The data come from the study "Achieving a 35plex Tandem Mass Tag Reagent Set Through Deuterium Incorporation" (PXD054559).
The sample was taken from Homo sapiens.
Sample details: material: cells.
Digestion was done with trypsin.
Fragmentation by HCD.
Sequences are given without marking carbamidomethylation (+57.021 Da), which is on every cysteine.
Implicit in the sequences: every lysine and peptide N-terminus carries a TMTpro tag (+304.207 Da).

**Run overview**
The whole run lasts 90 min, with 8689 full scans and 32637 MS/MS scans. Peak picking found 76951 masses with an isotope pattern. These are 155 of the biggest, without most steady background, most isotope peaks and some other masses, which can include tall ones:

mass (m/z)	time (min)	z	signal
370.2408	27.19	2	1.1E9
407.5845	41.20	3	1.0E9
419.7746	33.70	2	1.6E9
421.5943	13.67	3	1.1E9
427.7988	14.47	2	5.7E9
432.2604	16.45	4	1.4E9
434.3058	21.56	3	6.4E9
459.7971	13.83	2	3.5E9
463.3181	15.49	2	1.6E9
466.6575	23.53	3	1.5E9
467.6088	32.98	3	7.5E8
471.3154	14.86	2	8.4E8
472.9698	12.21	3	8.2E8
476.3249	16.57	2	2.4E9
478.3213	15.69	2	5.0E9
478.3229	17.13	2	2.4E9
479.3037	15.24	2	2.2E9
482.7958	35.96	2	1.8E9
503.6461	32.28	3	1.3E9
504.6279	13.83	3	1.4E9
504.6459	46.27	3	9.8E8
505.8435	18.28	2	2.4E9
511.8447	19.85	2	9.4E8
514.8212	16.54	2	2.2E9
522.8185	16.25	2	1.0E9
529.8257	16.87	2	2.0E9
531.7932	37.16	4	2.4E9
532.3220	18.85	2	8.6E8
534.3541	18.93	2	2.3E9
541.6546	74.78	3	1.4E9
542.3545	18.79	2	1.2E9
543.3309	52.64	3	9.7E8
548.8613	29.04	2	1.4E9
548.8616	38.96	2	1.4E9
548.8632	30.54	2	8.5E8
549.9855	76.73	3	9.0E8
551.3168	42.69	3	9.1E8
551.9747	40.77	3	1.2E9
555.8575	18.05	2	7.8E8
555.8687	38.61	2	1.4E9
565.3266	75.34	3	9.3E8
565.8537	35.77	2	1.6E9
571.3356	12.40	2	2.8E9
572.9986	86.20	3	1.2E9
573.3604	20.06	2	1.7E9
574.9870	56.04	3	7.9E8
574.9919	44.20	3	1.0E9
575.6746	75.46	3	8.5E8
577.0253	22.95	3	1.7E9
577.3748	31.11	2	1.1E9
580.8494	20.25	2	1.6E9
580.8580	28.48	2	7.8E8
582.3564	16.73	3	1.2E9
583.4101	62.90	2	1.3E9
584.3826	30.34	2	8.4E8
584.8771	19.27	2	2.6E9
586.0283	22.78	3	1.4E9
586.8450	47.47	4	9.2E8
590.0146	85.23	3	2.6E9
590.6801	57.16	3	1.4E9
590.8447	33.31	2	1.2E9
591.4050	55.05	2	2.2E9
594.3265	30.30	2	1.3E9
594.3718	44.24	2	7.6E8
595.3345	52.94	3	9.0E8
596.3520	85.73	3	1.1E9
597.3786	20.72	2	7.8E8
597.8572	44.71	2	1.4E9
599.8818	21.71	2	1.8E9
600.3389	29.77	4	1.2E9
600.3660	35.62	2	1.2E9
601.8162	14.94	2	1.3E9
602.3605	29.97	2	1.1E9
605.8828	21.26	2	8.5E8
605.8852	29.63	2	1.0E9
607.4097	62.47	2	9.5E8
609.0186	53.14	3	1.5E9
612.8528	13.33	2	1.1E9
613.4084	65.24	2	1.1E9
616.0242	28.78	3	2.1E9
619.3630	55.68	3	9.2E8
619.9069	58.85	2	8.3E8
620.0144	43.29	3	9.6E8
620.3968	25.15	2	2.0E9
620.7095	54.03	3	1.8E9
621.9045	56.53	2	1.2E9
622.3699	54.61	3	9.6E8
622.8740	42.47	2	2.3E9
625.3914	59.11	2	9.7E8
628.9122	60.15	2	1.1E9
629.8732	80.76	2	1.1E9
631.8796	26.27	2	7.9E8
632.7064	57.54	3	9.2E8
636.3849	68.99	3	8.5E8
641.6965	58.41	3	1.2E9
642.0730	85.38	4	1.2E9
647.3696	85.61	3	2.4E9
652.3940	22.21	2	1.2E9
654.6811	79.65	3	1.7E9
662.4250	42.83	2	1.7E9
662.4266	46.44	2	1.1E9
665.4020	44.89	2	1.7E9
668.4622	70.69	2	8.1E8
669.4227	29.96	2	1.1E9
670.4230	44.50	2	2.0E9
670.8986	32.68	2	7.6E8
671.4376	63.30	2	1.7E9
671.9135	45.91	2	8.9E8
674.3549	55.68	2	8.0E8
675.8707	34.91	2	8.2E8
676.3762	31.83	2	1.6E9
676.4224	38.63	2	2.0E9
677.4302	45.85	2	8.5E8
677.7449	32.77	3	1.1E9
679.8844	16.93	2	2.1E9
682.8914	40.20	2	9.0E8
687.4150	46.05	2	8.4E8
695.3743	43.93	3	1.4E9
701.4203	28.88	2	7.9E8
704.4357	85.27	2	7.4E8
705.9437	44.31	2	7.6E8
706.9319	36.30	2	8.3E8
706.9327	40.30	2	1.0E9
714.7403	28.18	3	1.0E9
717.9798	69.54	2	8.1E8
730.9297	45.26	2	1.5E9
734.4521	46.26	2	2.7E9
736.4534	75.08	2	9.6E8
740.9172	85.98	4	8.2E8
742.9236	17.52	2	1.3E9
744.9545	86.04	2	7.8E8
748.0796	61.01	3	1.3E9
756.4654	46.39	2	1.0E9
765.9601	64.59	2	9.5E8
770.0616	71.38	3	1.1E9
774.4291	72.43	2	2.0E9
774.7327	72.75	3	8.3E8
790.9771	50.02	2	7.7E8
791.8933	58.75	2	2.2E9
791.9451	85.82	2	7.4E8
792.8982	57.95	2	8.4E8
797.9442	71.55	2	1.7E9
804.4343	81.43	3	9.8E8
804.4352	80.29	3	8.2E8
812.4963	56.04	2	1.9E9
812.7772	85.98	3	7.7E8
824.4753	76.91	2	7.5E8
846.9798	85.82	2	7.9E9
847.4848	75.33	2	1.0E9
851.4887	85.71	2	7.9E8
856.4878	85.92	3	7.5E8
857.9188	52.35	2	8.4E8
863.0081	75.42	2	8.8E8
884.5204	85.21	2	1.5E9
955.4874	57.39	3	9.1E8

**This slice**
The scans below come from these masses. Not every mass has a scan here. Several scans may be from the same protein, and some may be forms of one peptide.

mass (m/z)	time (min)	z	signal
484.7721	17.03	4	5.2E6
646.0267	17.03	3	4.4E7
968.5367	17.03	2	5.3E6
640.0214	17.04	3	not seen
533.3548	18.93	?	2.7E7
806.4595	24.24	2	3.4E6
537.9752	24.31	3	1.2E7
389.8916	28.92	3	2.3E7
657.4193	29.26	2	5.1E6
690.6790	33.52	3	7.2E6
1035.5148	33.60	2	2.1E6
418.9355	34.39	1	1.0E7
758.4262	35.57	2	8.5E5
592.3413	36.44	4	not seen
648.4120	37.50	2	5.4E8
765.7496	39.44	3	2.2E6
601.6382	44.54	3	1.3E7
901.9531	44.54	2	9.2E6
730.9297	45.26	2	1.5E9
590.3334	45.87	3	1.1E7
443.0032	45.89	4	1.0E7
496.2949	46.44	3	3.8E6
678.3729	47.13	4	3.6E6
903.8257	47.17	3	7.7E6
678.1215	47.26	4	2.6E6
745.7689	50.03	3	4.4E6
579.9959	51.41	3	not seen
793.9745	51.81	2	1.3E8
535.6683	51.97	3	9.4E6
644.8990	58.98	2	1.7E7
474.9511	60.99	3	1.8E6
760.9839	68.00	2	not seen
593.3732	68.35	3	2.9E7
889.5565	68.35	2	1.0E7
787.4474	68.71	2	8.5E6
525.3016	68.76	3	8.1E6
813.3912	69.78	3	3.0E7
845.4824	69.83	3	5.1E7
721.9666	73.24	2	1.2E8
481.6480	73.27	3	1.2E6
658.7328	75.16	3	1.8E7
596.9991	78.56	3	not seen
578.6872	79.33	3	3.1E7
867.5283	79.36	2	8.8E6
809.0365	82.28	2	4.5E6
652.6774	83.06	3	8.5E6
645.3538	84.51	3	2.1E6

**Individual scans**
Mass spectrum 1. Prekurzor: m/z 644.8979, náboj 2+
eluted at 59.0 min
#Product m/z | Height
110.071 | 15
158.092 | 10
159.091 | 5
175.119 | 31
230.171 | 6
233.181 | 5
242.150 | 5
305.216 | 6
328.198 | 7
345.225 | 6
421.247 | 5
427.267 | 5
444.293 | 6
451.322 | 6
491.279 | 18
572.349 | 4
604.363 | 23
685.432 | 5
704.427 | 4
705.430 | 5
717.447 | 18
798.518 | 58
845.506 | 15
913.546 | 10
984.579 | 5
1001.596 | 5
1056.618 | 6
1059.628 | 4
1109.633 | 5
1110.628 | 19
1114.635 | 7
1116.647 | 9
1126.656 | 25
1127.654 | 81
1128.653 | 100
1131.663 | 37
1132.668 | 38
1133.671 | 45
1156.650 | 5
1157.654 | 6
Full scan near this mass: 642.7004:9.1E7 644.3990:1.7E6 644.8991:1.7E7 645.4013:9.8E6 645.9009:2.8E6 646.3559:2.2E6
Likeliest peptide: ADILQVGLR - 99%
Source protein: Polyadenylate-binding protein-interacting protein 1 (PAIP1, Q9H074)
Explained peaks: {"158.092": "y1-NH3", "175.119": "y1", "305.216": "intact tag", "328.198": "y3-NH3", "345.225": "y3", "427.267": "y4-NH3", "444.293": "y4", "491.279": "b2", "572.349": "y5", "604.363": "b3", "685.432": "y6", "717.447": "b4", "798.518": "y7", "845.506": "b5", "913.546": "y8", "1001.596": "b7"}

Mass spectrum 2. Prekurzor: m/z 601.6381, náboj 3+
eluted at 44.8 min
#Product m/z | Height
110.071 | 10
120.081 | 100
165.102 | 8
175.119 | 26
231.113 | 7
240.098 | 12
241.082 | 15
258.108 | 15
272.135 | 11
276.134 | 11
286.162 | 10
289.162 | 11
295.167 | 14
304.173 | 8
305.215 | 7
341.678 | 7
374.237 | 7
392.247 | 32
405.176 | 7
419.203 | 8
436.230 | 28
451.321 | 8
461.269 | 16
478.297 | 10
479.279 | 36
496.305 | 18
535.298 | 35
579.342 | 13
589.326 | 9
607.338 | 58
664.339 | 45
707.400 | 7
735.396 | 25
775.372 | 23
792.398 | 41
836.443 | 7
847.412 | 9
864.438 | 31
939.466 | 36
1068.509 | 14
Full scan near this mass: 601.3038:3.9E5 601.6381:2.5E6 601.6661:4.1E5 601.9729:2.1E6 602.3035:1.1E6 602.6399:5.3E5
Likeliest peptide: SSQQEFQEVFNR - 99%
Source protein: ATPase family gene 2 protein homolog B (AFG2B, Q9BVQ7)
Explained peaks: {"120.081": "F immonium", "175.119": "y1", "240.098": "int. QE-H2O", "258.108": "int. QE", "272.135": "y2-NH3", "276.134": "int. FQ", "289.162": "y2", "305.215": "intact tag", "392.247": "b1", "405.176": "int. QEF", "419.203": "y3-NH3", "436.230": "y3", "461.269": "b2-H2O", "479.279": "b2", "535.298": "y4", "579.342": "a3", "589.326": "b3-H2O", "607.338": "b3", "664.339": "y5", "707.400": "a4", "735.396": "b4", "775.372": "y6-NH3", "792.398": "y6", "836.443": "a5", "847.412": "b5-NH3", "864.438": "b5", "939.466": "y7", "1068.509": "y8"}

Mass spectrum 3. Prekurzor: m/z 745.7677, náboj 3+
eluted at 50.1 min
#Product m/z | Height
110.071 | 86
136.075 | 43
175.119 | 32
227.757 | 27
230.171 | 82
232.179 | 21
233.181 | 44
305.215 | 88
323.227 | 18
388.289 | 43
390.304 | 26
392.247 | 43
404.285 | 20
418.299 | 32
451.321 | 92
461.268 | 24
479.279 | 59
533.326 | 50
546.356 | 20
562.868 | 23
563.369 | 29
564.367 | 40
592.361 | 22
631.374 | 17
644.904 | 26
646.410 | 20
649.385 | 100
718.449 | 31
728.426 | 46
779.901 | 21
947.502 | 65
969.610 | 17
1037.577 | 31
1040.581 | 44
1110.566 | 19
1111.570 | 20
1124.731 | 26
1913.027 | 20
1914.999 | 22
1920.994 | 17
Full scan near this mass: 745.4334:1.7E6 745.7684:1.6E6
Likeliest peptide: LDLGEDYPSGKK via the M+1 peak - 99%
Source protein: ATP-dependent RNA helicase DHX15 (DHX15, O43143)
Explained peaks: {"136.075": "Y immonium", "305.215": "intact tag", "390.304": "a1", "418.299": "b1", "451.321": "y1", "533.326": "b2", "562.868": "y5²⁺", "563.369": "y5²⁺ M+1", "646.410": "b3", "947.502": "b6", "1110.566": "b7", "1111.570": "b7 M+1", "1124.731": "y5"}

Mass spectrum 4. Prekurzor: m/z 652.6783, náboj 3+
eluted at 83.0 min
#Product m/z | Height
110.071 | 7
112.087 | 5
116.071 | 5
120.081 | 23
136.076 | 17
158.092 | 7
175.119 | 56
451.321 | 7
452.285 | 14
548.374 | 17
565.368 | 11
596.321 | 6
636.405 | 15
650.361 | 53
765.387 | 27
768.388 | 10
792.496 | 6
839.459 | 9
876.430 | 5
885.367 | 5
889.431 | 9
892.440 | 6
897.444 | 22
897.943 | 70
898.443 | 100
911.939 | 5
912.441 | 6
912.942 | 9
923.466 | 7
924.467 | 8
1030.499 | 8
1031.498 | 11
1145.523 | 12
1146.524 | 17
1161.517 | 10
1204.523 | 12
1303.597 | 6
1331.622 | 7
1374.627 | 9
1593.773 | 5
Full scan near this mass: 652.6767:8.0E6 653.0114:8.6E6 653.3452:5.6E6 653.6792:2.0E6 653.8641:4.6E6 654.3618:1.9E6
Likeliest peptide: FIAVGYVDDTQFVR plus a sodium ion in place of a proton (+21.982 Da), site not determined - 90%
Source protein: HLA class I histocompatibility antigen, A alpha chain (HLA-A, P04439)
Explained peaks: {"112.087": "R-NH3 immonium", "120.081": "F immonium", "136.076": "Y immonium", "158.092": "y1-NH3", "175.119": "y1", "452.285": "b1", "565.368": "b2", "636.405": "b3", "650.361": "y5", "765.387": "y6", "792.496": "b5", "885.367": "y7-NH3", "1146.524": "y9-H2O", "1204.523": "y10-NH3", "1303.597": "y11-NH3", "1374.627": "y12-NH3"}

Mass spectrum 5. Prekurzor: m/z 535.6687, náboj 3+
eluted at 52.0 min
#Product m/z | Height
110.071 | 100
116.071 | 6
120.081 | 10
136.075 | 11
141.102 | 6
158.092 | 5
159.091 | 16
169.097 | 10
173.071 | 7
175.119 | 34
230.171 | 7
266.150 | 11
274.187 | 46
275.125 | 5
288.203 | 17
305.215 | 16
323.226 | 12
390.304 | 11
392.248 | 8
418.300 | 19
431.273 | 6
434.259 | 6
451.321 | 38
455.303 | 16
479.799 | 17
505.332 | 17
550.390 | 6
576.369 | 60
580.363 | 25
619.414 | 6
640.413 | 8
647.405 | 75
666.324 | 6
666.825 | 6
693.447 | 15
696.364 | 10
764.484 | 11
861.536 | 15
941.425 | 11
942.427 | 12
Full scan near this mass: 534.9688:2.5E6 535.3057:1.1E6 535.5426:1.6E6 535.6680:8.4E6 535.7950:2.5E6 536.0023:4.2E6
Likeliest peptide: SLAAPPALEK - 99%
Source protein: Pleckstrin homology domain-containing family A member 2 (PLEKHA2, Q9HB19)
Explained peaks: {"266.150": "int. APP", "305.215": "intact tag", "392.248": "b1", "431.273": "y5²⁺", "451.321": "y1", "479.799": "y6²⁺", "505.332": "b2", "576.369": "b3", "580.363": "y2", "619.414": "a4", "647.405": "b4", "693.447": "y3", "764.484": "y4", "861.536": "y5"}

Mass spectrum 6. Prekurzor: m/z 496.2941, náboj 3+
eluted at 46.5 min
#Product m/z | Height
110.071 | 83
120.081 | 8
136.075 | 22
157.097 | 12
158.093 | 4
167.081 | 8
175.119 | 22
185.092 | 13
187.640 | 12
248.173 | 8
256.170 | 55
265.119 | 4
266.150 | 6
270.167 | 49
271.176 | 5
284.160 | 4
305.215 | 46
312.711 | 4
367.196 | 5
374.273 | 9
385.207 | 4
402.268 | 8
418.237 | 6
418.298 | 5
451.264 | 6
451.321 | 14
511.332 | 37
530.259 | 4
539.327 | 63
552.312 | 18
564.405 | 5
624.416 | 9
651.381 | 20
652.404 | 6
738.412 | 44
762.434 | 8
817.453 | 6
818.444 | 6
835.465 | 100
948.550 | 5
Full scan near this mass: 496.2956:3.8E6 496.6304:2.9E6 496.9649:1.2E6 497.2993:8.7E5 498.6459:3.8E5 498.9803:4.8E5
Likeliest peptide: PHLPSVTYLR - 99%
Source protein: TATA-binding protein-associated factor 172 (BTAF1, O14981)
Explained peaks: {"110.071": "H immonium", "136.075": "Y immonium", "157.097": "int. PS-CO", "158.093": "y1-NH3", "167.081": "int. PS-H2O", "175.119": "y1", "185.092": "int. PS", "265.119": "int. TY", "266.150": "int. PSV-H2O", "270.167": "b2²⁺", "271.176": "y2-NH3", "284.160": "int. PSV", "305.215": "intact tag", "374.273": "a1", "385.207": "int. PSVT", "402.268": "b1", "418.237": "y7²⁺", "451.264": "y3", "511.332": "a2", "539.327": "b2", "552.312": "y4", "624.416": "a3", "651.381": "y5", "652.404": "b3", "738.412": "y6", "817.453": "y7-H2O", "818.444": "y7-NH3", "835.465": "y7", "948.550": "y8"}

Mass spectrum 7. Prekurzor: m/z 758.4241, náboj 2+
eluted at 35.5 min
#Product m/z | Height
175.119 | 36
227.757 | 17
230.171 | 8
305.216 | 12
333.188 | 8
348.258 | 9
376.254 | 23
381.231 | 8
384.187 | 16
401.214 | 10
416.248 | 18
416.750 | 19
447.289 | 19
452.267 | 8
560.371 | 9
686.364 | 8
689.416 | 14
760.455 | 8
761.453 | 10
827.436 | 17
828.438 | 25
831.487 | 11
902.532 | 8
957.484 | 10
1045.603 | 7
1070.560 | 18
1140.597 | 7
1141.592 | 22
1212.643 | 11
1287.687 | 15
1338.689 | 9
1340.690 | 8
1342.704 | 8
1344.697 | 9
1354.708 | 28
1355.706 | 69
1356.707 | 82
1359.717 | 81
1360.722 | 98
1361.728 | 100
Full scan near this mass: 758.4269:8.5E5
Likeliest peptide: AALEAAAAAAPER - 99%
Source protein: E3 ubiquitin-protein ligase ZNF598 (ZNF598, Q86UK7)
Explained peaks: {"175.119": "y1", "305.216": "intact tag", "348.258": "a1", "376.254": "b1", "384.187": "y3-NH3", "401.214": "y3", "447.289": "b2", "560.371": "b3", "689.416": "b4", "760.455": "b5", "827.436": "y9", "831.487": "b6", "902.532": "b7", "1140.597": "y12"}

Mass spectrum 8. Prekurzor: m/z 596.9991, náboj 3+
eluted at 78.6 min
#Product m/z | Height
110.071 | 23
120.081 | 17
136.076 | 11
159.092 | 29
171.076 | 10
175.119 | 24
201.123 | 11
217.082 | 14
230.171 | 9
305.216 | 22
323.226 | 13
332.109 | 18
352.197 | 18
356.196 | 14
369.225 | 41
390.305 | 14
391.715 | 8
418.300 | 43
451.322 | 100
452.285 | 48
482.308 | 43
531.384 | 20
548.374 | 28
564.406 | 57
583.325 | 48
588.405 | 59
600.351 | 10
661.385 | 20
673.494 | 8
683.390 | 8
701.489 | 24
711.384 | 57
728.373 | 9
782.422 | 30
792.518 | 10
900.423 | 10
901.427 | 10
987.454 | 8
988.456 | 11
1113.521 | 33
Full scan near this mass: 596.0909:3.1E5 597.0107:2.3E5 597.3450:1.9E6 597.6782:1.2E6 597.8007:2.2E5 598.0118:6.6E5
Likeliest peptide: LIGLTSGDMDLPPR - 99%
Source protein: RNA-binding protein 26 (RBM26, Q5T8P6)
Explained peaks: {"175.119": "y1", "305.216": "intact tag", "352.197": "y3-NH3", "369.225": "y3", "390.305": "a1", "418.300": "b1", "482.308": "y4", "531.384": "b2", "588.405": "b3", "673.494": "a4", "701.489": "b4", "728.373": "y6", "900.423": "y8", "901.427": "y8 M+1", "987.454": "y9"}

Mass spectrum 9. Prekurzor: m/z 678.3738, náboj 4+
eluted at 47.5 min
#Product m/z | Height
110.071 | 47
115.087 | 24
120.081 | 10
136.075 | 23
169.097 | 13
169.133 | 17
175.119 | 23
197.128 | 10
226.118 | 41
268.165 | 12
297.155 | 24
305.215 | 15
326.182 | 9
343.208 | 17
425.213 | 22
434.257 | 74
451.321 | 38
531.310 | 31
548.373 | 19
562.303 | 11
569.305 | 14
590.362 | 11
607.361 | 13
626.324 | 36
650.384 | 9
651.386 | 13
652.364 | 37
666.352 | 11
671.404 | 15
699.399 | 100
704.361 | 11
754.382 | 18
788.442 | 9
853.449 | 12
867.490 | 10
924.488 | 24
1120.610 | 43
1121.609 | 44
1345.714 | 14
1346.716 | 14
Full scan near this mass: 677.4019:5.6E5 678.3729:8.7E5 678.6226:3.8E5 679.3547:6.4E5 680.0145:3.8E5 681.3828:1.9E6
Likeliest peptide: EPPAPAQQLQPQPVAVQGPEPAR via the M+1 peak - 99%
Source protein: Putative divalent cation/proton antiporter TMEM165 (TMEM165, Q9HC07)
Explained peaks: {"169.097": "int. PA", "169.133": "int. PV-CO", "175.119": "y1", "197.128": "int. PV", "226.118": "int. QP", "268.165": "int. PVA", "297.155": "int. PAQ", "305.215": "intact tag", "326.182": "y3-NH3", "343.208": "y3", "425.213": "int. PAQQ", "434.257": "b1", "531.310": "b2", "569.305": "y5", "626.324": "y6", "666.352": "int. PAQQLQ", "671.404": "a4", "699.399": "b4", "754.382": "y7", "853.449": "y8", "867.490": "b6", "924.488": "y9", "1120.610": "y11", "1121.609": "y11 M+1", "1345.714": "y13", "1346.716": "y13 M+1"}

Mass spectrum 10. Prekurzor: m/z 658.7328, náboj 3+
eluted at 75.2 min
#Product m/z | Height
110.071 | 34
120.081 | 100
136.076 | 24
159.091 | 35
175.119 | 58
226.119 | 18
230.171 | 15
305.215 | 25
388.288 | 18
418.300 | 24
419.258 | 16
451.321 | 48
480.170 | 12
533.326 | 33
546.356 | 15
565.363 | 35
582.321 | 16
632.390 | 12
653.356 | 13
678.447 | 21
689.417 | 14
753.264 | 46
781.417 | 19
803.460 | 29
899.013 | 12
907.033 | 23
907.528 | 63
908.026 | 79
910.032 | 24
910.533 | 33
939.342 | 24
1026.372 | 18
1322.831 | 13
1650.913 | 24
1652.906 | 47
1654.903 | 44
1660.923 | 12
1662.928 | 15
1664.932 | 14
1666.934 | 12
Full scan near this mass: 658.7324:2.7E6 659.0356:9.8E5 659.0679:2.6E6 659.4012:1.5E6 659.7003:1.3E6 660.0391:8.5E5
Likeliest peptide: NYAQVFNKLIR - 70%
Source protein: eIF5-mimic protein 1 (BZW2, Q9Y6E2), if the peptide is right
Explained peaks: {"120.081": "F immonium", "136.076": "Y immonium", "175.119": "y1", "305.215": "intact tag", "419.258": "b1", "582.321": "b2", "653.356": "b3", "781.417": "b4"}

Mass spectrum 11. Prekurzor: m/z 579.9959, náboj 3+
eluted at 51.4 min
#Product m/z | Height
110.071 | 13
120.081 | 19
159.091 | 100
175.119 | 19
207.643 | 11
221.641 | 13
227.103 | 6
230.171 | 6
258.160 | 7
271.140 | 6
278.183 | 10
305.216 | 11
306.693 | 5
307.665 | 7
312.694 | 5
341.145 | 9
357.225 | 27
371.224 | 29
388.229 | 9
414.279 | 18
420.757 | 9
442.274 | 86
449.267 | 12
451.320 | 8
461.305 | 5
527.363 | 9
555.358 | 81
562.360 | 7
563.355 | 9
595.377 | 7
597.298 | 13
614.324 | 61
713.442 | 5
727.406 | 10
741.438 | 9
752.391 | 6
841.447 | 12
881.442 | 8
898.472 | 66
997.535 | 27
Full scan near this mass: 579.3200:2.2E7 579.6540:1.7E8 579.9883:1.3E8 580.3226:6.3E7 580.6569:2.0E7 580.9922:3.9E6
Likeliest peptide: HLWVGNLPENVR - 99%
Source protein: Msx2-interacting protein (SPEN, Q96T58)
Explained peaks: {"110.071": "H immonium", "159.091": "W immonium", "175.119": "y1", "221.641": "b1²⁺", "227.103": "int. PE", "271.140": "int. VGN", "278.183": "b2²⁺", "305.216": "intact tag", "307.665": "y5²⁺", "341.145": "int. PEN", "371.224": "b3²⁺", "388.229": "y3", "414.279": "a1", "420.757": "b4²⁺", "442.274": "b1", "449.267": "b5²⁺", "527.363": "a2", "555.358": "b2", "597.298": "y5-NH3", "614.324": "y5", "713.442": "a3", "727.406": "y6", "741.438": "b3", "841.447": "y7", "881.442": "y8-NH3", "898.472": "y8", "997.535": "y9"}

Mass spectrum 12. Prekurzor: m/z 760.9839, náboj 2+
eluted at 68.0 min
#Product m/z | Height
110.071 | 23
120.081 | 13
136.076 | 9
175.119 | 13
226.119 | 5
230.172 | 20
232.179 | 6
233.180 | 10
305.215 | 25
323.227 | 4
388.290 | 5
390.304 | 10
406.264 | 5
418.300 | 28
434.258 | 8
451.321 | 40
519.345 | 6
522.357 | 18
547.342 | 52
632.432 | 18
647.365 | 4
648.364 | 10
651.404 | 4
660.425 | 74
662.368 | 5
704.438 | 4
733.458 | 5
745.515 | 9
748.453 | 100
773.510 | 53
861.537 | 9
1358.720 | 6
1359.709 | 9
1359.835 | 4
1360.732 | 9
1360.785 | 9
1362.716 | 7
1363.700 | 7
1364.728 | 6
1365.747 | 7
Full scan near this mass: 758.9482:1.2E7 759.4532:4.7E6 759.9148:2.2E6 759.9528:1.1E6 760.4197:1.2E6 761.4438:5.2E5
Likeliest peptide: LELIPEAK - 99%
Source protein: Volume-regulated anion channel subunit LRRC8D (LRRC8D, Q7L1W4)
Explained peaks: {"305.215": "intact tag", "390.304": "a1", "418.300": "b1", "451.321": "y1", "519.345": "a2", "522.357": "y2", "547.342": "b2", "632.432": "a3", "651.404": "y3", "660.425": "b3", "745.515": "a4", "748.453": "y4", "773.510": "b4", "861.537": "y5"}

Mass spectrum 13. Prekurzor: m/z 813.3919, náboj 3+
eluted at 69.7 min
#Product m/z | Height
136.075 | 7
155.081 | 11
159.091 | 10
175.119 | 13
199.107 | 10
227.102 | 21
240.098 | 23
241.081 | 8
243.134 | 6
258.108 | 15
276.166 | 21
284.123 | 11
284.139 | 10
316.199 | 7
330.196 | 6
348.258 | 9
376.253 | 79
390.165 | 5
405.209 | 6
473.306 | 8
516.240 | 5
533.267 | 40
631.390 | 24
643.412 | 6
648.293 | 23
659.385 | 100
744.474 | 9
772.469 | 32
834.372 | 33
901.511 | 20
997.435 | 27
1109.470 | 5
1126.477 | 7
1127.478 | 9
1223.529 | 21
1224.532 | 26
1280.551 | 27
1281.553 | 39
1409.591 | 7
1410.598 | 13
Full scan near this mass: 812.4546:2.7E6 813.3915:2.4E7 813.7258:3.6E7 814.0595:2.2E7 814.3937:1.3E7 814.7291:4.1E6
Likeliest peptide: APWIEQEGPEYWDQETR - 99%
Source protein: HLA class I histocompatibility antigen, A alpha chain (HLA-A, P04439)
Explained peaks: {"136.075": "Y immonium", "155.081": "int. GP", "159.091": "W immonium", "175.119": "y1", "199.107": "int. PE-CO", "227.102": "int. PE", "240.098": "int. EQ-H2O", "243.134": "int. IE", "258.108": "int. EQ", "276.166": "y2", "284.123": "int. EGP", "284.139": "int. PW", "348.258": "a1", "376.253": "b1", "390.165": "int. PEY", "405.209": "y3", "473.306": "b2", "516.240": "y4-NH3", "533.267": "y4", "631.390": "a3", "648.293": "y5", "659.385": "b3", "744.474": "a4", "772.469": "b4", "834.372": "y6", "901.511": "b5", "997.435": "y7", "1126.477": "y8", "1127.478": "y8 M+1", "1223.529": "y9", "1224.532": "y9 M+1", "1280.551": "y10", "1281.553": "y10 M+1", "1409.591": "y11"}

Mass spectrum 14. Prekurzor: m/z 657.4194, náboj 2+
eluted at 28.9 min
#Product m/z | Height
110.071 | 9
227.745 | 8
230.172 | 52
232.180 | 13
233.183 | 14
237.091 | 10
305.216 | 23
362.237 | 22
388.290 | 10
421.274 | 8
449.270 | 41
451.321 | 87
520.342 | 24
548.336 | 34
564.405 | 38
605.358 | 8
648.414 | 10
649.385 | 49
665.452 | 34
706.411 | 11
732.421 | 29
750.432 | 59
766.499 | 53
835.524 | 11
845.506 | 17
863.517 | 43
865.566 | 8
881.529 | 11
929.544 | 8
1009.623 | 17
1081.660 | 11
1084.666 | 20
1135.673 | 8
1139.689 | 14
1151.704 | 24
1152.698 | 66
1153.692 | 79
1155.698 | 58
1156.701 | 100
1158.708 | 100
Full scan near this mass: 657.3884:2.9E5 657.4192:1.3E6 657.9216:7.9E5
Likeliest peptide: GSVTTLK - 99%
Source protein: Msx2-interacting protein (SPEN, Q96T58) (or a close relative)
Explained peaks: {"305.216": "intact tag", "362.237": "b1", "421.274": "a2", "449.270": "b2", "451.321": "y1", "520.342": "a3", "548.336": "b3", "564.405": "y2", "648.414": "prec-H2O²⁺", "649.385": "b4", "665.452": "y3", "732.421": "b5-H2O", "750.432": "b5", "766.499": "y4", "835.524": "a6", "845.506": "b6-H2O", "863.517": "b6", "865.566": "y5"}

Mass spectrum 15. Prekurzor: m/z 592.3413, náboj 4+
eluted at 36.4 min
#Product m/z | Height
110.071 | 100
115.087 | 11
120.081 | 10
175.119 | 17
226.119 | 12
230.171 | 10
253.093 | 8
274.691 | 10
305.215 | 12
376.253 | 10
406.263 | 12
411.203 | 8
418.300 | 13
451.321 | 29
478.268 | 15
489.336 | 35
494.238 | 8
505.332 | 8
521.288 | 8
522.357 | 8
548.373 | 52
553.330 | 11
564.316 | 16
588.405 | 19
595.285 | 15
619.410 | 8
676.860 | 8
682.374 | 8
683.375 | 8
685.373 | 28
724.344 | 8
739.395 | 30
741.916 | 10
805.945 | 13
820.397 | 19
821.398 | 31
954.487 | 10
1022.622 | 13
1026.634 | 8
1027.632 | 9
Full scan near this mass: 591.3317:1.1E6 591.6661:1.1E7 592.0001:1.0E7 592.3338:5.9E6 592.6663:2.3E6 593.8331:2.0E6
Likeliest peptide: LAVQNSSLHDIQHAPK - 99%
Source protein: TATA-binding protein-associated factor 172 (BTAF1, O14981)
Explained peaks: {"110.071": "H immonium", "253.093": "int. HD", "274.691": "y2²⁺", "305.215": "intact tag", "418.300": "b1", "451.321": "y1", "489.336": "b2", "494.238": "int. HDIQ", "548.373": "y2", "588.405": "b3", "619.410": "y3", "676.860": "b10-NH3²⁺", "685.373": "b10²⁺", "741.916": "b11²⁺", "805.945": "b12²⁺"}

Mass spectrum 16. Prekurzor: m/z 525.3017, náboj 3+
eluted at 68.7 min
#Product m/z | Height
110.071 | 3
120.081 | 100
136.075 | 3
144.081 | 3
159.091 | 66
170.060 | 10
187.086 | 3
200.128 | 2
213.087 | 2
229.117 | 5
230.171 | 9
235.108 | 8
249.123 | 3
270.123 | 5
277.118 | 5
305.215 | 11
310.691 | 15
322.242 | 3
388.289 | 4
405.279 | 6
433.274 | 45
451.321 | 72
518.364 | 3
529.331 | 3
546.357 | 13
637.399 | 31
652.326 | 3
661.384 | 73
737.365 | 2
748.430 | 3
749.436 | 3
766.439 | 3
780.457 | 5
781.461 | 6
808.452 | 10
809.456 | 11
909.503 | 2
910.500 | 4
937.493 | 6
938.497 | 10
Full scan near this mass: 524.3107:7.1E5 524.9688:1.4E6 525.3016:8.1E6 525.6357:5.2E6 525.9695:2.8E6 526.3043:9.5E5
Likeliest peptide: QLDFEWK - 99%
Source protein: 5'-AMP-activated protein kinase catalytic subunit alpha-2 (PRKAA2, P54646)
Explained peaks: {"120.081": "F immonium", "159.091": "W immonium", "229.117": "int. LD", "249.123": "int. FE-CO", "277.118": "int. FE", "305.215": "intact tag", "310.691": "y2-NH3²⁺", "405.279": "a1", "433.274": "b1", "451.321": "y1", "518.364": "a2", "529.331": "b2-NH3", "546.357": "b2", "637.399": "y2", "661.384": "b3", "748.430": "y3-H2O", "766.439": "y3", "780.457": "a4", "808.452": "b4", "909.503": "a5", "937.493": "b5"}

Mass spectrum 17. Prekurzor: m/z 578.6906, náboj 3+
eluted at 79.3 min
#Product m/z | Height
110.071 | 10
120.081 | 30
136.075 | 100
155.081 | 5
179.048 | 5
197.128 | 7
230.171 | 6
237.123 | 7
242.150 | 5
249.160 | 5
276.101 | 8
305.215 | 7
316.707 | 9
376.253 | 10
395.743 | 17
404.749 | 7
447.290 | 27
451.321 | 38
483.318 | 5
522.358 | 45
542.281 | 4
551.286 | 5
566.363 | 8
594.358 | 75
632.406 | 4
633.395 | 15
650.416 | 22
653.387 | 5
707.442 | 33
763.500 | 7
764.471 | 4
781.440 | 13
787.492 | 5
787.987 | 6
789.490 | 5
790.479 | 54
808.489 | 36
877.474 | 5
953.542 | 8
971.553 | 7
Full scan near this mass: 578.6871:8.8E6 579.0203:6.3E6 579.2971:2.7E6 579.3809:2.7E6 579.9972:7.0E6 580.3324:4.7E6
Likeliest peptide: AAFITYLQAK - 90%
Source protein: Msx2-interacting protein (SPEN, Q96T58)
Explained peaks: {"120.081": "F immonium", "136.075": "Y immonium", "242.150": "int. LQ", "305.215": "intact tag", "376.253": "b1", "447.290": "b2", "451.321": "y1", "522.358": "y2", "566.363": "a3", "594.358": "b3", "632.406": "y3-H2O", "633.395": "y3-NH3", "650.416": "y3", "707.442": "b4", "763.500": "y4", "790.479": "b5-H2O", "808.489": "b5", "953.542": "b6-H2O", "971.553": "b6"}

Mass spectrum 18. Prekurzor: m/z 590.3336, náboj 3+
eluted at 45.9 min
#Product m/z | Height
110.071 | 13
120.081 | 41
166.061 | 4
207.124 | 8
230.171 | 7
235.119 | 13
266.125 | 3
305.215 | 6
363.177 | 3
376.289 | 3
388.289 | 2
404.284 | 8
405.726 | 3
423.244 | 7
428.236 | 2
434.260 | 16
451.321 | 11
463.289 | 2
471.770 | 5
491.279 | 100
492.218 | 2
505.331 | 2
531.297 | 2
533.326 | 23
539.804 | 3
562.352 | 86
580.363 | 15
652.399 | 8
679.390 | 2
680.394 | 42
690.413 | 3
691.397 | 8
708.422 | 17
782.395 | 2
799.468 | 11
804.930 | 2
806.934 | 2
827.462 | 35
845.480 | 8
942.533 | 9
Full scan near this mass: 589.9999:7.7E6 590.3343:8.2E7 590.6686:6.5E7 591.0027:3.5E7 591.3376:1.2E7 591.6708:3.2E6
Likeliest peptide: VEFFPHQEK - 99%
Source protein: RNA-binding protein 26 (RBM26, Q5T8P6)
Explained peaks: {"110.071": "H immonium", "120.081": "F immonium", "207.124": "int. PH-CO", "235.119": "int. PH", "266.125": "int. HQ", "305.215": "intact tag", "363.177": "int. PHQ", "376.289": "a1", "404.284": "b1", "423.244": "y4²⁺", "451.321": "y1", "471.770": "y5²⁺", "492.218": "int. PHQE", "505.331": "a2", "533.326": "b2", "562.352": "y2-H2O", "580.363": "y2", "652.399": "a3", "680.394": "b3", "690.413": "y3-H2O", "691.397": "y3-NH3", "708.422": "y3", "799.468": "a4", "827.462": "b4", "845.480": "y4", "942.533": "y5"}

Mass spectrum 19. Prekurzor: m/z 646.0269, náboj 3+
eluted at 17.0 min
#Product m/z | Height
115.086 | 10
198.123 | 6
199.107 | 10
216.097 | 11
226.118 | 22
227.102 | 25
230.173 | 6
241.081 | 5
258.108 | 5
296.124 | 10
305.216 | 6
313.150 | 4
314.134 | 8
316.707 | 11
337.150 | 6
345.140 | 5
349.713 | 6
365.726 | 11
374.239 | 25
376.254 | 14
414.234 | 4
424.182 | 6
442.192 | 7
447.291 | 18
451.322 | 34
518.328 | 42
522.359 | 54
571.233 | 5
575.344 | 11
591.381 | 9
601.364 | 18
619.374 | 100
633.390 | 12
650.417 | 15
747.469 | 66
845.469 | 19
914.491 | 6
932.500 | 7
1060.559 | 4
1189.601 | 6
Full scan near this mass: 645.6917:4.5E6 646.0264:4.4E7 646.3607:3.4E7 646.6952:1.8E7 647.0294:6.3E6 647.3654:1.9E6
Likeliest peptide: AAATPESQEPQAK - 99%
Source protein: MARCKS-related protein (MARCKSL1, P49006)
Explained peaks: {"198.123": "int. PQ-CO", "199.107": "int. TP", "216.097": "int. SQ", "226.118": "int. PQ", "227.102": "int. PE", "258.108": "int. QE", "296.124": "int. PES-H2O", "305.216": "intact tag", "314.134": "int. PES", "345.140": "int. ESQ", "365.726": "y4-NH3²⁺", "374.239": "y4²⁺", "376.254": "b1", "442.192": "int. PESQ", "447.291": "b2", "451.322": "y1", "518.328": "b3", "522.359": "y2", "571.233": "int. PESQE", "591.381": "a4", "601.364": "b4-H2O", "619.374": "b4", "633.390": "y3-NH3", "650.417": "y3", "747.469": "y4", "845.469": "b6", "914.491": "b7-H2O", "932.500": "b7", "1060.559": "b8", "1189.601": "b9"}

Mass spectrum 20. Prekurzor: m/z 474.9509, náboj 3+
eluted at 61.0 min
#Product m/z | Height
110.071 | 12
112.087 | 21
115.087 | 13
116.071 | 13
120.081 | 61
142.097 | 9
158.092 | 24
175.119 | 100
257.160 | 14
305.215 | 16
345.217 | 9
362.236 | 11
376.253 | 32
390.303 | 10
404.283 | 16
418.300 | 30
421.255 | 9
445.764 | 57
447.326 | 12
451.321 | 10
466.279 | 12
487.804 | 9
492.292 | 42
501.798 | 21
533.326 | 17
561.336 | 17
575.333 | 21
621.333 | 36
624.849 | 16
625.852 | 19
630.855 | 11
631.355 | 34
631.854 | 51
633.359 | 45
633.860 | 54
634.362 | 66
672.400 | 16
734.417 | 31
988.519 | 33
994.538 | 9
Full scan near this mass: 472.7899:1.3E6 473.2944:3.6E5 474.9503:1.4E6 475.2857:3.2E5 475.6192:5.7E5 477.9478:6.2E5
Likeliest peptide: IDRLEAFVR - 99%
Source protein: Biogenesis of lysosome-related organelles complex 1 subunit 4 (BLOC1S4, Q9NUP1)
Explained peaks: {"112.087": "R-NH3 immonium", "120.081": "F immonium", "158.092": "y1-NH3", "175.119": "y1", "257.160": "y2-NH3", "305.215": "intact tag", "345.217": "b3²⁺", "390.303": "a1", "418.300": "b1", "421.255": "y3", "445.764": "y7²⁺", "466.279": "b5²⁺", "492.292": "y4", "501.798": "b6²⁺", "533.326": "b2", "575.333": "b7²⁺", "621.333": "y5", "672.400": "b3-NH3", "734.417": "y6", "988.519": "y8-NH3"}

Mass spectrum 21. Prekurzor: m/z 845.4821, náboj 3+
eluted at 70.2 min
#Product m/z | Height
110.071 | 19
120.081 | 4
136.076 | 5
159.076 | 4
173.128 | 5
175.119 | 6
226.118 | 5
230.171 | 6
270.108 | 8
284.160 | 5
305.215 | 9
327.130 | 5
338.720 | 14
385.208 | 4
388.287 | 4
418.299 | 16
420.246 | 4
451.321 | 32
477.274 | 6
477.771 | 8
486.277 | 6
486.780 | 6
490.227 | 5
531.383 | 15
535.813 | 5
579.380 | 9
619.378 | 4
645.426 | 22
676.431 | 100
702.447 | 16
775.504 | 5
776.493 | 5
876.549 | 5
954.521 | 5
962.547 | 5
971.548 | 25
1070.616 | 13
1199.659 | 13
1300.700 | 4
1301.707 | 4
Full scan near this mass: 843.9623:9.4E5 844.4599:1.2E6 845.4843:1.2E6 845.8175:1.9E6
Likeliest peptide: LLNGPGDVETGTSITVPQK - 99%
Source protein: Putative divalent cation/proton antiporter TMEM165 (TMEM165, Q9HC07)
Explained peaks: {"159.076": "int. TG", "226.118": "int. PQ", "270.108": "int. PGD", "305.215": "intact tag", "327.130": "int. GPGD", "338.720": "y3²⁺", "418.299": "b1", "451.321": "y1", "531.383": "b2", "579.380": "y2", "645.426": "b3", "676.431": "y3", "702.447": "b4", "775.504": "y4", "876.549": "y5", "954.521": "b7-NH3", "971.548": "b7", "1070.616": "b8", "1199.659": "b9", "1300.700": "b10", "1301.707": "b10 M+1"}

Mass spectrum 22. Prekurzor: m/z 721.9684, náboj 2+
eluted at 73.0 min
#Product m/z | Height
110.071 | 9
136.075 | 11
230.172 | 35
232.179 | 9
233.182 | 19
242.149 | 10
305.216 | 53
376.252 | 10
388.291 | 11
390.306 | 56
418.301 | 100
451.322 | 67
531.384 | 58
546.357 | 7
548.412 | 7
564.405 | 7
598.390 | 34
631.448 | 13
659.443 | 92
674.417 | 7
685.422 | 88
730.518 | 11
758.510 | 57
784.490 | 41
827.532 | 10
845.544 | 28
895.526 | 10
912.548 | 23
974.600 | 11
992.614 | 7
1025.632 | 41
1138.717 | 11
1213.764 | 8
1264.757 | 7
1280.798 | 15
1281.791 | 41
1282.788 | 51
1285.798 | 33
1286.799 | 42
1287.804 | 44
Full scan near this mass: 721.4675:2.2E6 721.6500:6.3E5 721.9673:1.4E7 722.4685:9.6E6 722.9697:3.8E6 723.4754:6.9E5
Likeliest peptide: ILQVSFK - 99%
Source protein: ELAV-like protein 1 (ELAVL1, Q15717)
Explained peaks: {"242.149": "int. LQ", "305.216": "intact tag", "390.306": "a1", "418.301": "b1", "451.322": "y1", "531.384": "b2", "598.390": "y2", "631.448": "a3", "659.443": "b3", "685.422": "y3", "730.518": "a4", "758.510": "b4", "784.490": "y4", "827.532": "b5-H2O", "845.544": "b5", "895.526": "y5-NH3", "912.548": "y5", "974.600": "b6-H2O", "992.614": "b6", "1025.632": "y6"}

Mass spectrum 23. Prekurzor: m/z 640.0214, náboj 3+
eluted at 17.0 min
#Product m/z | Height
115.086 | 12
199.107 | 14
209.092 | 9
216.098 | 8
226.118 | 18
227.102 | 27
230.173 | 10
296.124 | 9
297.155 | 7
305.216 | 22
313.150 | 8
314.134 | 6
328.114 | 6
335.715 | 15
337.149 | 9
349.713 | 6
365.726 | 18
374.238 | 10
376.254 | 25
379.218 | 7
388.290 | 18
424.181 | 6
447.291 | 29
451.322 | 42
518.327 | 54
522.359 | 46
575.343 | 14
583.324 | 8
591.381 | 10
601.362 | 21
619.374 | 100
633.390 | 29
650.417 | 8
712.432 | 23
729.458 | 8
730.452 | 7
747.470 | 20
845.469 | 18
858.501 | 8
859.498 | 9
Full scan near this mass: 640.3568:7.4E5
Likeliest peptide: no confident match

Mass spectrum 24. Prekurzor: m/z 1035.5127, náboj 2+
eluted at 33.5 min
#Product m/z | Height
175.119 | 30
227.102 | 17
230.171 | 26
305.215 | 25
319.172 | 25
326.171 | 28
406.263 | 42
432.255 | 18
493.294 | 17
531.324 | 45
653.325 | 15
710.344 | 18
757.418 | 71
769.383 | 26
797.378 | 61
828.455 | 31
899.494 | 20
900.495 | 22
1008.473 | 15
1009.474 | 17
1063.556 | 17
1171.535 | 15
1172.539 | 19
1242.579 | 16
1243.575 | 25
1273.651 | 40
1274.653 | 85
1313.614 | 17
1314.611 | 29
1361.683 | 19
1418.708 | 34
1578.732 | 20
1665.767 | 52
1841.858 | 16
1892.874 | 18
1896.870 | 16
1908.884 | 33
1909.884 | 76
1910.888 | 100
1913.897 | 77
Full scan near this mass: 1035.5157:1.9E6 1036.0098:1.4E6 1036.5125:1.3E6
Likeliest peptide: TSCGSPNYAAPEVISGR - 99%
Source protein: 5'-AMP-activated protein kinase catalytic subunit alpha-2 (PRKAA2, P54646) (or a close relative)
Explained peaks: {"175.119": "y1", "305.215": "intact tag", "319.172": "y3", "326.171": "int. PEV", "406.263": "b1", "432.255": "y4", "493.294": "b2", "531.324": "y5", "653.325": "b3", "710.344": "b4", "757.418": "y7", "769.383": "a5", "797.378": "b5", "828.455": "y8", "899.494": "y9", "900.495": "y9 M+1", "1008.473": "b7", "1009.474": "b7 M+1", "1171.535": "b8", "1172.539": "b8 M+1", "1242.579": "b9", "1273.651": "y12", "1313.614": "b10"}

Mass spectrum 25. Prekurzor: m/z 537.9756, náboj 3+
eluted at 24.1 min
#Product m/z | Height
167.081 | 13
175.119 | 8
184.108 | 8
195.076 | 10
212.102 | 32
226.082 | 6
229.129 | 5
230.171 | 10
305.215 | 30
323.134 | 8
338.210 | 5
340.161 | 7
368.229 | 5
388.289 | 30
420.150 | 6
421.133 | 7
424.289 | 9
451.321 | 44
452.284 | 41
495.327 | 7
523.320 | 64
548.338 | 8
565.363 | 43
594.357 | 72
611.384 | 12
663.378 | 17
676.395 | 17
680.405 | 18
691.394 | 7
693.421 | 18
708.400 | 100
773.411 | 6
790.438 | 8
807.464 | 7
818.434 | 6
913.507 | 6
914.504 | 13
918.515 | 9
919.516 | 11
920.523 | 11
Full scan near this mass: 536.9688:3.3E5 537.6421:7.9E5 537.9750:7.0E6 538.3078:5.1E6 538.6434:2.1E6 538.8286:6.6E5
Likeliest peptide: FAANPNQNK - 99%
Source protein: ELAV-like protein 1 (ELAVL1, Q15717)
Explained peaks: {"184.108": "int. NP-CO", "212.102": "int. NP", "305.215": "intact tag", "340.161": "int. PNQ", "424.289": "a1", "451.321": "y1", "452.284": "b1", "495.327": "a2", "523.320": "b2", "548.338": "y2-NH3", "565.363": "y2", "594.357": "b3", "676.395": "y3-NH3", "680.405": "a4", "693.421": "y3", "708.400": "b4", "790.438": "y4-NH3", "807.464": "y4"}

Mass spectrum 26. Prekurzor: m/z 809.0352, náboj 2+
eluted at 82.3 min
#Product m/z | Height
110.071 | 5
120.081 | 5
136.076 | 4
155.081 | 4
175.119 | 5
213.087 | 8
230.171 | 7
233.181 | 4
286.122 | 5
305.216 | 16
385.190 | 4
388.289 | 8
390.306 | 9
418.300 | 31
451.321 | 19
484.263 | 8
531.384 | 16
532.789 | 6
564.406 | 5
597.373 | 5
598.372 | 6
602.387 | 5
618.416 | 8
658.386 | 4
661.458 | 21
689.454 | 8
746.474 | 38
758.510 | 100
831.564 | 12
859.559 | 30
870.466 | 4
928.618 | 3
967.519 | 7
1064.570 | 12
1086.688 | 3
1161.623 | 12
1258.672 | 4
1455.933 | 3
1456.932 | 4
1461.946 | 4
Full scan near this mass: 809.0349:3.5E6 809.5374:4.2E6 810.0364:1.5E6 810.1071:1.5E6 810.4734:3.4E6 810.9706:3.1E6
Likeliest peptide: LISAGLPPLK - 99%
Source protein: ATP-dependent RNA helicase DHX15 (DHX15, O43143)
Explained peaks: {"305.216": "intact tag", "390.306": "a1", "418.300": "b1", "451.321": "y1", "531.384": "b2", "564.406": "y2", "618.416": "b3", "661.458": "y3", "689.454": "b4", "746.474": "b5", "758.510": "y4", "831.564": "a6", "859.559": "b6", "928.618": "y6", "1086.688": "y8"}

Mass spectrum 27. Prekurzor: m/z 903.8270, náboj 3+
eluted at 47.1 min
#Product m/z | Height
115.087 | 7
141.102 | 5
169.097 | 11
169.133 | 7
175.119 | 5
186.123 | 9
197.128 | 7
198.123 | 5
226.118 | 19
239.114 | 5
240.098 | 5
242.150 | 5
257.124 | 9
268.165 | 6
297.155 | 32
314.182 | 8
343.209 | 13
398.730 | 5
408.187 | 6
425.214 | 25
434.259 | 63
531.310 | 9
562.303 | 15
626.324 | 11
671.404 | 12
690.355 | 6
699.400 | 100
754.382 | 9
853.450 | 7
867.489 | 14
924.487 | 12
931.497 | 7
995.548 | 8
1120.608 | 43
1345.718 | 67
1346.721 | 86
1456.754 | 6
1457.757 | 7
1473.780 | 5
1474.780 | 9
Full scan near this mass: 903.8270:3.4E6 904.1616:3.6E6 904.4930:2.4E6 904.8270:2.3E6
Likeliest peptide: EPPAPAQQLQPQPVAVQGPEPAR - 99%
Source protein: Putative divalent cation/proton antiporter TMEM165 (TMEM165, Q9HC07)
Explained peaks: {"141.102": "int. PA-CO", "169.097": "int. PA", "169.133": "int. PV-CO", "175.119": "y1", "197.128": "int. PV", "198.123": "int. QP-CO", "226.118": "int. QP", "242.150": "int. QL", "257.124": "int. QQ", "268.165": "int. PVA", "297.155": "int. PAQ", "343.209": "y3", "425.214": "int. PAQQ", "434.259": "b1", "531.310": "b2", "626.324": "y6", "671.404": "a4", "699.400": "b4", "754.382": "y7", "853.450": "y8", "867.489": "b6", "924.487": "y9", "995.548": "b7", "1120.608": "y11", "1345.718": "y13", "1346.721": "y13 M+1", "1456.754": "y14-NH3", "1457.757": "y14-NH3 M+1", "1473.780": "y14"}

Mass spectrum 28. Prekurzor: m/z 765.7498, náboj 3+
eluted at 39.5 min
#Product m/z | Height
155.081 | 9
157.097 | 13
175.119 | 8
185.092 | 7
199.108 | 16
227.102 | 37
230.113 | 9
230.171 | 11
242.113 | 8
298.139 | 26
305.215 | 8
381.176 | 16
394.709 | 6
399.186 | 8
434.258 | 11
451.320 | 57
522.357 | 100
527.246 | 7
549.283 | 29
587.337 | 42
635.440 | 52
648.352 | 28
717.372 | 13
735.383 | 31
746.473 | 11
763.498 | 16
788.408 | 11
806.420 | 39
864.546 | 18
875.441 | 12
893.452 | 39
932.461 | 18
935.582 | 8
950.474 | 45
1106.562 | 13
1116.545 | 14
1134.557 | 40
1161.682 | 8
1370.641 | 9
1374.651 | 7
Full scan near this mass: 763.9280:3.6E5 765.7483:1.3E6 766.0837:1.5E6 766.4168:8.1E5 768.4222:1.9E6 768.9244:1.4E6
Likeliest peptide: EDVSASGPSPEATQLAK - 99%
Source protein: Msx2-interacting protein (SPEN, Q96T58)
Explained peaks: {"155.081": "int. GP", "157.097": "int. PS-CO", "185.092": "int. PS", "199.108": "int. PE-CO", "227.102": "int. PE", "230.113": "int. TQ", "242.113": "int. SGP", "298.139": "int. PEA", "305.215": "intact tag", "399.186": "int. PEAT", "434.258": "b1", "451.320": "y1", "522.357": "y2", "527.246": "int. PEATQ", "549.283": "b2", "635.440": "y3", "648.352": "b3", "717.372": "b4-H2O", "735.383": "b4", "746.473": "y4-NH3", "763.498": "y4", "788.408": "b5-H2O", "806.420": "b5", "864.546": "y5", "875.441": "b6-H2O", "893.452": "b6", "932.461": "b7-H2O", "935.582": "y6", "950.474": "b7", "1106.562": "a9", "1116.545": "b9-H2O", "1134.557": "b9", "1161.682": "y8"}

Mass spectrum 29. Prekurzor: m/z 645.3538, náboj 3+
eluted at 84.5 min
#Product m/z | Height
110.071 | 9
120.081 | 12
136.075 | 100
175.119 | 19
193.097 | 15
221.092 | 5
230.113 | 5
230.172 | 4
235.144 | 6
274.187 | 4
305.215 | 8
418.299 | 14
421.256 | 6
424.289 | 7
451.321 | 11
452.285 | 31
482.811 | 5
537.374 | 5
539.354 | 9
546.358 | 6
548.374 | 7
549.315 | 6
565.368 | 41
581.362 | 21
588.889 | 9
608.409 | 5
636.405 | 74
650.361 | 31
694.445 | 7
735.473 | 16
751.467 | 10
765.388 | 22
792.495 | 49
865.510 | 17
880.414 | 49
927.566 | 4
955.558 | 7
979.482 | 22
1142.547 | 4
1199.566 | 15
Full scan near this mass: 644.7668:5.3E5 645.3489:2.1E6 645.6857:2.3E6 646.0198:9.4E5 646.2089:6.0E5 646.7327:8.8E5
Relative to scan 4, this peptide measures about 21.97 Da lighter. Recurring here: scan 4's b1, b2, b3, b5, y1, y5 and y6.
Likeliest peptide: FIAVGYVDDTQFVR - 90%
Source protein: HLA class I histocompatibility antigen, A alpha chain (HLA-A, P04439)
Explained peaks: {"120.081": "F immonium", "136.075": "Y immonium", "175.119": "y1", "193.097": "int. GY-CO", "221.092": "int. GY", "230.113": "int. TQ", "274.187": "y2", "305.215": "intact tag", "421.256": "y3", "424.289": "a1", "452.285": "b1", "537.374": "a2", "549.315": "y4", "565.368": "b2", "608.409": "a3", "636.405": "b3", "650.361": "y5", "735.473": "b4", "765.388": "y6", "792.495": "b5", "880.414": "y7", "927.566": "a6", "955.558": "b6", "979.482": "y8", "1142.547": "y9", "1199.566": "y10"}

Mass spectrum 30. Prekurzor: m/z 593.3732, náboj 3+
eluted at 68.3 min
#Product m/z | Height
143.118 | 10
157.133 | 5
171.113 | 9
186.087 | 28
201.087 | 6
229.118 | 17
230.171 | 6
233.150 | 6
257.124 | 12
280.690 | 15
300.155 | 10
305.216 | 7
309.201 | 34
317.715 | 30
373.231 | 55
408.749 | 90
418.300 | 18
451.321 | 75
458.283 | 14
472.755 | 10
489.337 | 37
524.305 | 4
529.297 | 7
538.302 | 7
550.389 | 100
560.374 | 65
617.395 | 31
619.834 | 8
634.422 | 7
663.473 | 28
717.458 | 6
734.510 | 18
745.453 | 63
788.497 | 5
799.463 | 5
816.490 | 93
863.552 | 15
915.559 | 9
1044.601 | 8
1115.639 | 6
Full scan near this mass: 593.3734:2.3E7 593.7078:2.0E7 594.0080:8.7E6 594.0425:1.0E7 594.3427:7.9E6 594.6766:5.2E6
Likeliest peptide: IAAGQAVEAIVK - 99%
Source protein: TATA-binding protein-associated factor 172 (BTAF1, O14981)
Explained peaks: {"143.118": "int. AV-CO", "171.113": "int. AV", "186.087": "int. GQ", "201.087": "int. EA", "229.118": "int. VE", "257.124": "int. AGQ", "300.155": "int. AVE", "305.216": "intact tag", "418.300": "b1", "451.321": "y1", "489.337": "b2", "550.389": "y2", "560.374": "b3", "617.395": "b4", "663.473": "y3", "717.458": "a5", "734.510": "y4", "745.453": "b5", "788.497": "a6", "799.463": "b6-NH3", "816.490": "b6", "863.552": "y5", "915.559": "b7", "1044.601": "b8", "1115.639": "b9"}

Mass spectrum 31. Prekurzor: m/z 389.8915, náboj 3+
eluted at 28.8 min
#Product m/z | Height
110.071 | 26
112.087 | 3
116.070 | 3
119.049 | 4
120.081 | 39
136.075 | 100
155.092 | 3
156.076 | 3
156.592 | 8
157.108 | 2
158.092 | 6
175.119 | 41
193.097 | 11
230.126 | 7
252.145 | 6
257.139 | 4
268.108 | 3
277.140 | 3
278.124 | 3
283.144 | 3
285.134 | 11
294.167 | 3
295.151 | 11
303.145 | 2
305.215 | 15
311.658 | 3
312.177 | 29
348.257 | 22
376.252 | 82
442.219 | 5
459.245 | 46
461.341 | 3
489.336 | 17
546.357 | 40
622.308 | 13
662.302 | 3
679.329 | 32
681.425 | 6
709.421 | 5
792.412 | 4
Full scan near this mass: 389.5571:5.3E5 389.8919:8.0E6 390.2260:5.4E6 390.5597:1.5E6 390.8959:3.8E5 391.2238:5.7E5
Likeliest peptide: ALGYFHR - 99%
Source protein: Regulator of microtubule dynamics protein 1 (RMDN1, Q96DB5)
Explained peaks: {"110.071": "H immonium", "112.087": "R-NH3 immonium", "120.081": "F immonium", "136.075": "Y immonium", "156.592": "y2²⁺", "157.108": "y1-H2O", "158.092": "y1-NH3", "175.119": "y1", "230.126": "y3²⁺", "257.139": "int. FH-CO", "285.134": "int. FH", "294.167": "y2-H2O", "295.151": "y2-NH3", "303.145": "y4-NH3²⁺", "305.215": "intact tag", "311.658": "y4²⁺", "312.177": "y2", "348.257": "a1", "376.252": "b1", "442.219": "y3-NH3", "459.245": "y3", "461.341": "a2", "489.336": "b2", "546.357": "b3", "622.308": "y4", "662.302": "y5-NH3", "679.329": "y5", "681.425": "a4", "709.421": "b4", "792.412": "y6"}

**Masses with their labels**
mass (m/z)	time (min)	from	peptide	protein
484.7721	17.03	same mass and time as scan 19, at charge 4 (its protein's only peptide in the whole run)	AAATPESQEPQAK	MARCKSL1 (rests on one peptide)
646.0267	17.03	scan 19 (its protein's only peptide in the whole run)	AAATPESQEPQAK	MARCKSL1 (rests on one peptide)
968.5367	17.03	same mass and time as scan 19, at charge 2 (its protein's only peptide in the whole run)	AAATPESQEPQAK	MARCKSL1 (rests on one peptide)
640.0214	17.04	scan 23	unknown	-
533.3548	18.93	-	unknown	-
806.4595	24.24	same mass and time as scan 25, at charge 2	FAANPNQNK	ELAVL1
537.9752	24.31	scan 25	FAANPNQNK	ELAVL1
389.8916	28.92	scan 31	ALGYFHR	RMDN1
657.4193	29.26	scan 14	GSVTTLK	SPEN (or a close relative)
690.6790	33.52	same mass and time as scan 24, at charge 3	TSCGSPNYAAPEVISGR	PRKAA2 (or a close relative)
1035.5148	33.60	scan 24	TSCGSPNYAAPEVISGR	PRKAA2 (or a close relative)
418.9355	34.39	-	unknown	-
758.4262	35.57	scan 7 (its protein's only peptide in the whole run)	AALEAAAAAAPER	ZNF598 (rests on one peptide)
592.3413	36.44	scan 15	LAVQNSSLHDIQHAPK	BTAF1
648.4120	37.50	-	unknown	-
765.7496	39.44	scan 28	EDVSASGPSPEATQLAK	SPEN
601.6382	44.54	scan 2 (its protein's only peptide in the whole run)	SSQQEFQEVFNR	AFG2B (rests on one peptide)
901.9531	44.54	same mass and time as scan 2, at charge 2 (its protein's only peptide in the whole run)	SSQQEFQEVFNR	AFG2B (rests on one peptide)
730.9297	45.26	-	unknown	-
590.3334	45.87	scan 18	VEFFPHQEK	RBM26
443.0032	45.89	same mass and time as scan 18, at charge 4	VEFFPHQEK	RBM26
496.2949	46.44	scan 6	PHLPSVTYLR	BTAF1
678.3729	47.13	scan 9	EPPAPAQQLQPQPVAVQGPEPAR via the M+1 peak	TMEM165
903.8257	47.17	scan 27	EPPAPAQQLQPQPVAVQGPEPAR	TMEM165
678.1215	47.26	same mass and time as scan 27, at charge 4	EPPAPAQQLQPQPVAVQGPEPAR	TMEM165
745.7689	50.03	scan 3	LDLGEDYPSGKK via the M+1 peak	DHX15
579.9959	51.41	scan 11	HLWVGNLPENVR	SPEN
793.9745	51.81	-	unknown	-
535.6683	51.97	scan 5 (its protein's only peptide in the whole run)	SLAAPPALEK	PLEKHA2 (rests on one peptide)
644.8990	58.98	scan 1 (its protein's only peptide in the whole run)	ADILQVGLR	PAIP1 (rests on one peptide)
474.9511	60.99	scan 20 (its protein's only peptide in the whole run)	IDRLEAFVR	BLOC1S4 (rests on one peptide)
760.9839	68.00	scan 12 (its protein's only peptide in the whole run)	LELIPEAK	LRRC8D (rests on one peptide)
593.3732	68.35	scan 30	IAAGQAVEAIVK	BTAF1
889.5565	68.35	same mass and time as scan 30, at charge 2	IAAGQAVEAIVK	BTAF1
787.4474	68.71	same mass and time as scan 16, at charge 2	QLDFEWK	PRKAA2
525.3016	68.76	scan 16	QLDFEWK	PRKAA2
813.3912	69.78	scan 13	APWIEQEGPEYWDQETR	HLA-A
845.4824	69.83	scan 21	LLNGPGDVETGTSITVPQK	TMEM165
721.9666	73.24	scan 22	ILQVSFK	ELAVL1
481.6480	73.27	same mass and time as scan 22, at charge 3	ILQVSFK	ELAVL1
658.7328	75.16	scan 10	NYAQVFNKLIR (uncertain)	BZW2, if the peptide is right
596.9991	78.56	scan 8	LIGLTSGDMDLPPR	RBM26
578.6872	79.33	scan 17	AAFITYLQAK	SPEN
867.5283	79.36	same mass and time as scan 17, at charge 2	AAFITYLQAK	SPEN
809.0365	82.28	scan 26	LISAGLPPLK	DHX15
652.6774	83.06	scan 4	FIAVGYVDDTQFVR with a sodium ion in place of a proton (+21.982 Da); the site is not settled	HLA-A
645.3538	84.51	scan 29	FIAVGYVDDTQFVR	HLA-A

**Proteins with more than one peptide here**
- Scans 3 and 26: 2 peptides of ATP-dependent RNA helicase DHX15 (DHX15, O43143). These scans cover residues 7-18 and 69-78 of its 795 residues.
- Scans 4, 13 and 29: 2 peptides of HLA class I histocompatibility antigen, A alpha chain (HLA-A, P04439). These scans cover residues 46-59 and 73-89 of its 365 residues.
- Scans 6, 15 and 30: 3 peptides of TATA-binding protein-associated factor 172 (BTAF1, O14981). These scans cover residues 60-71, 1600-1615 and 1667-1676 of its 1849 residues.
- Scans 8 and 18: 2 peptides of RNA-binding protein 26 (RBM26, Q5T8P6). These scans cover residues 95-103 and 459-472 of its 1007 residues.
- Scans 9, 21 and 27: 2 peptides of Putative divalent cation/proton antiporter TMEM165 (TMEM165, Q9HC07). These scans cover residues 45-67 and 209-227 of its 324 residues.
- Scans 11, 14, 17 and 28: 4 peptides of Msx2-interacting protein (SPEN, Q96T58). These scans cover residues 7-18, 2151-2167, 2674-2680 and 3597-3606 of its 3664 residues. 1 of the peptides could also come from a close relative.
- Scans 16 and 24: 2 peptides of 5'-AMP-activated protein kinase catalytic subunit alpha-2 (PRKAA2, P54646). These scans cover residues 172-188 and 425-431 of its 552 residues. 1 of the peptides could also come from a close relative.
- Scans 22 and 25: 2 peptides of ELAV-like protein 1 (ELAVL1, Q15717). These scans cover residues 183-191 and 314-320 of its 326 residues.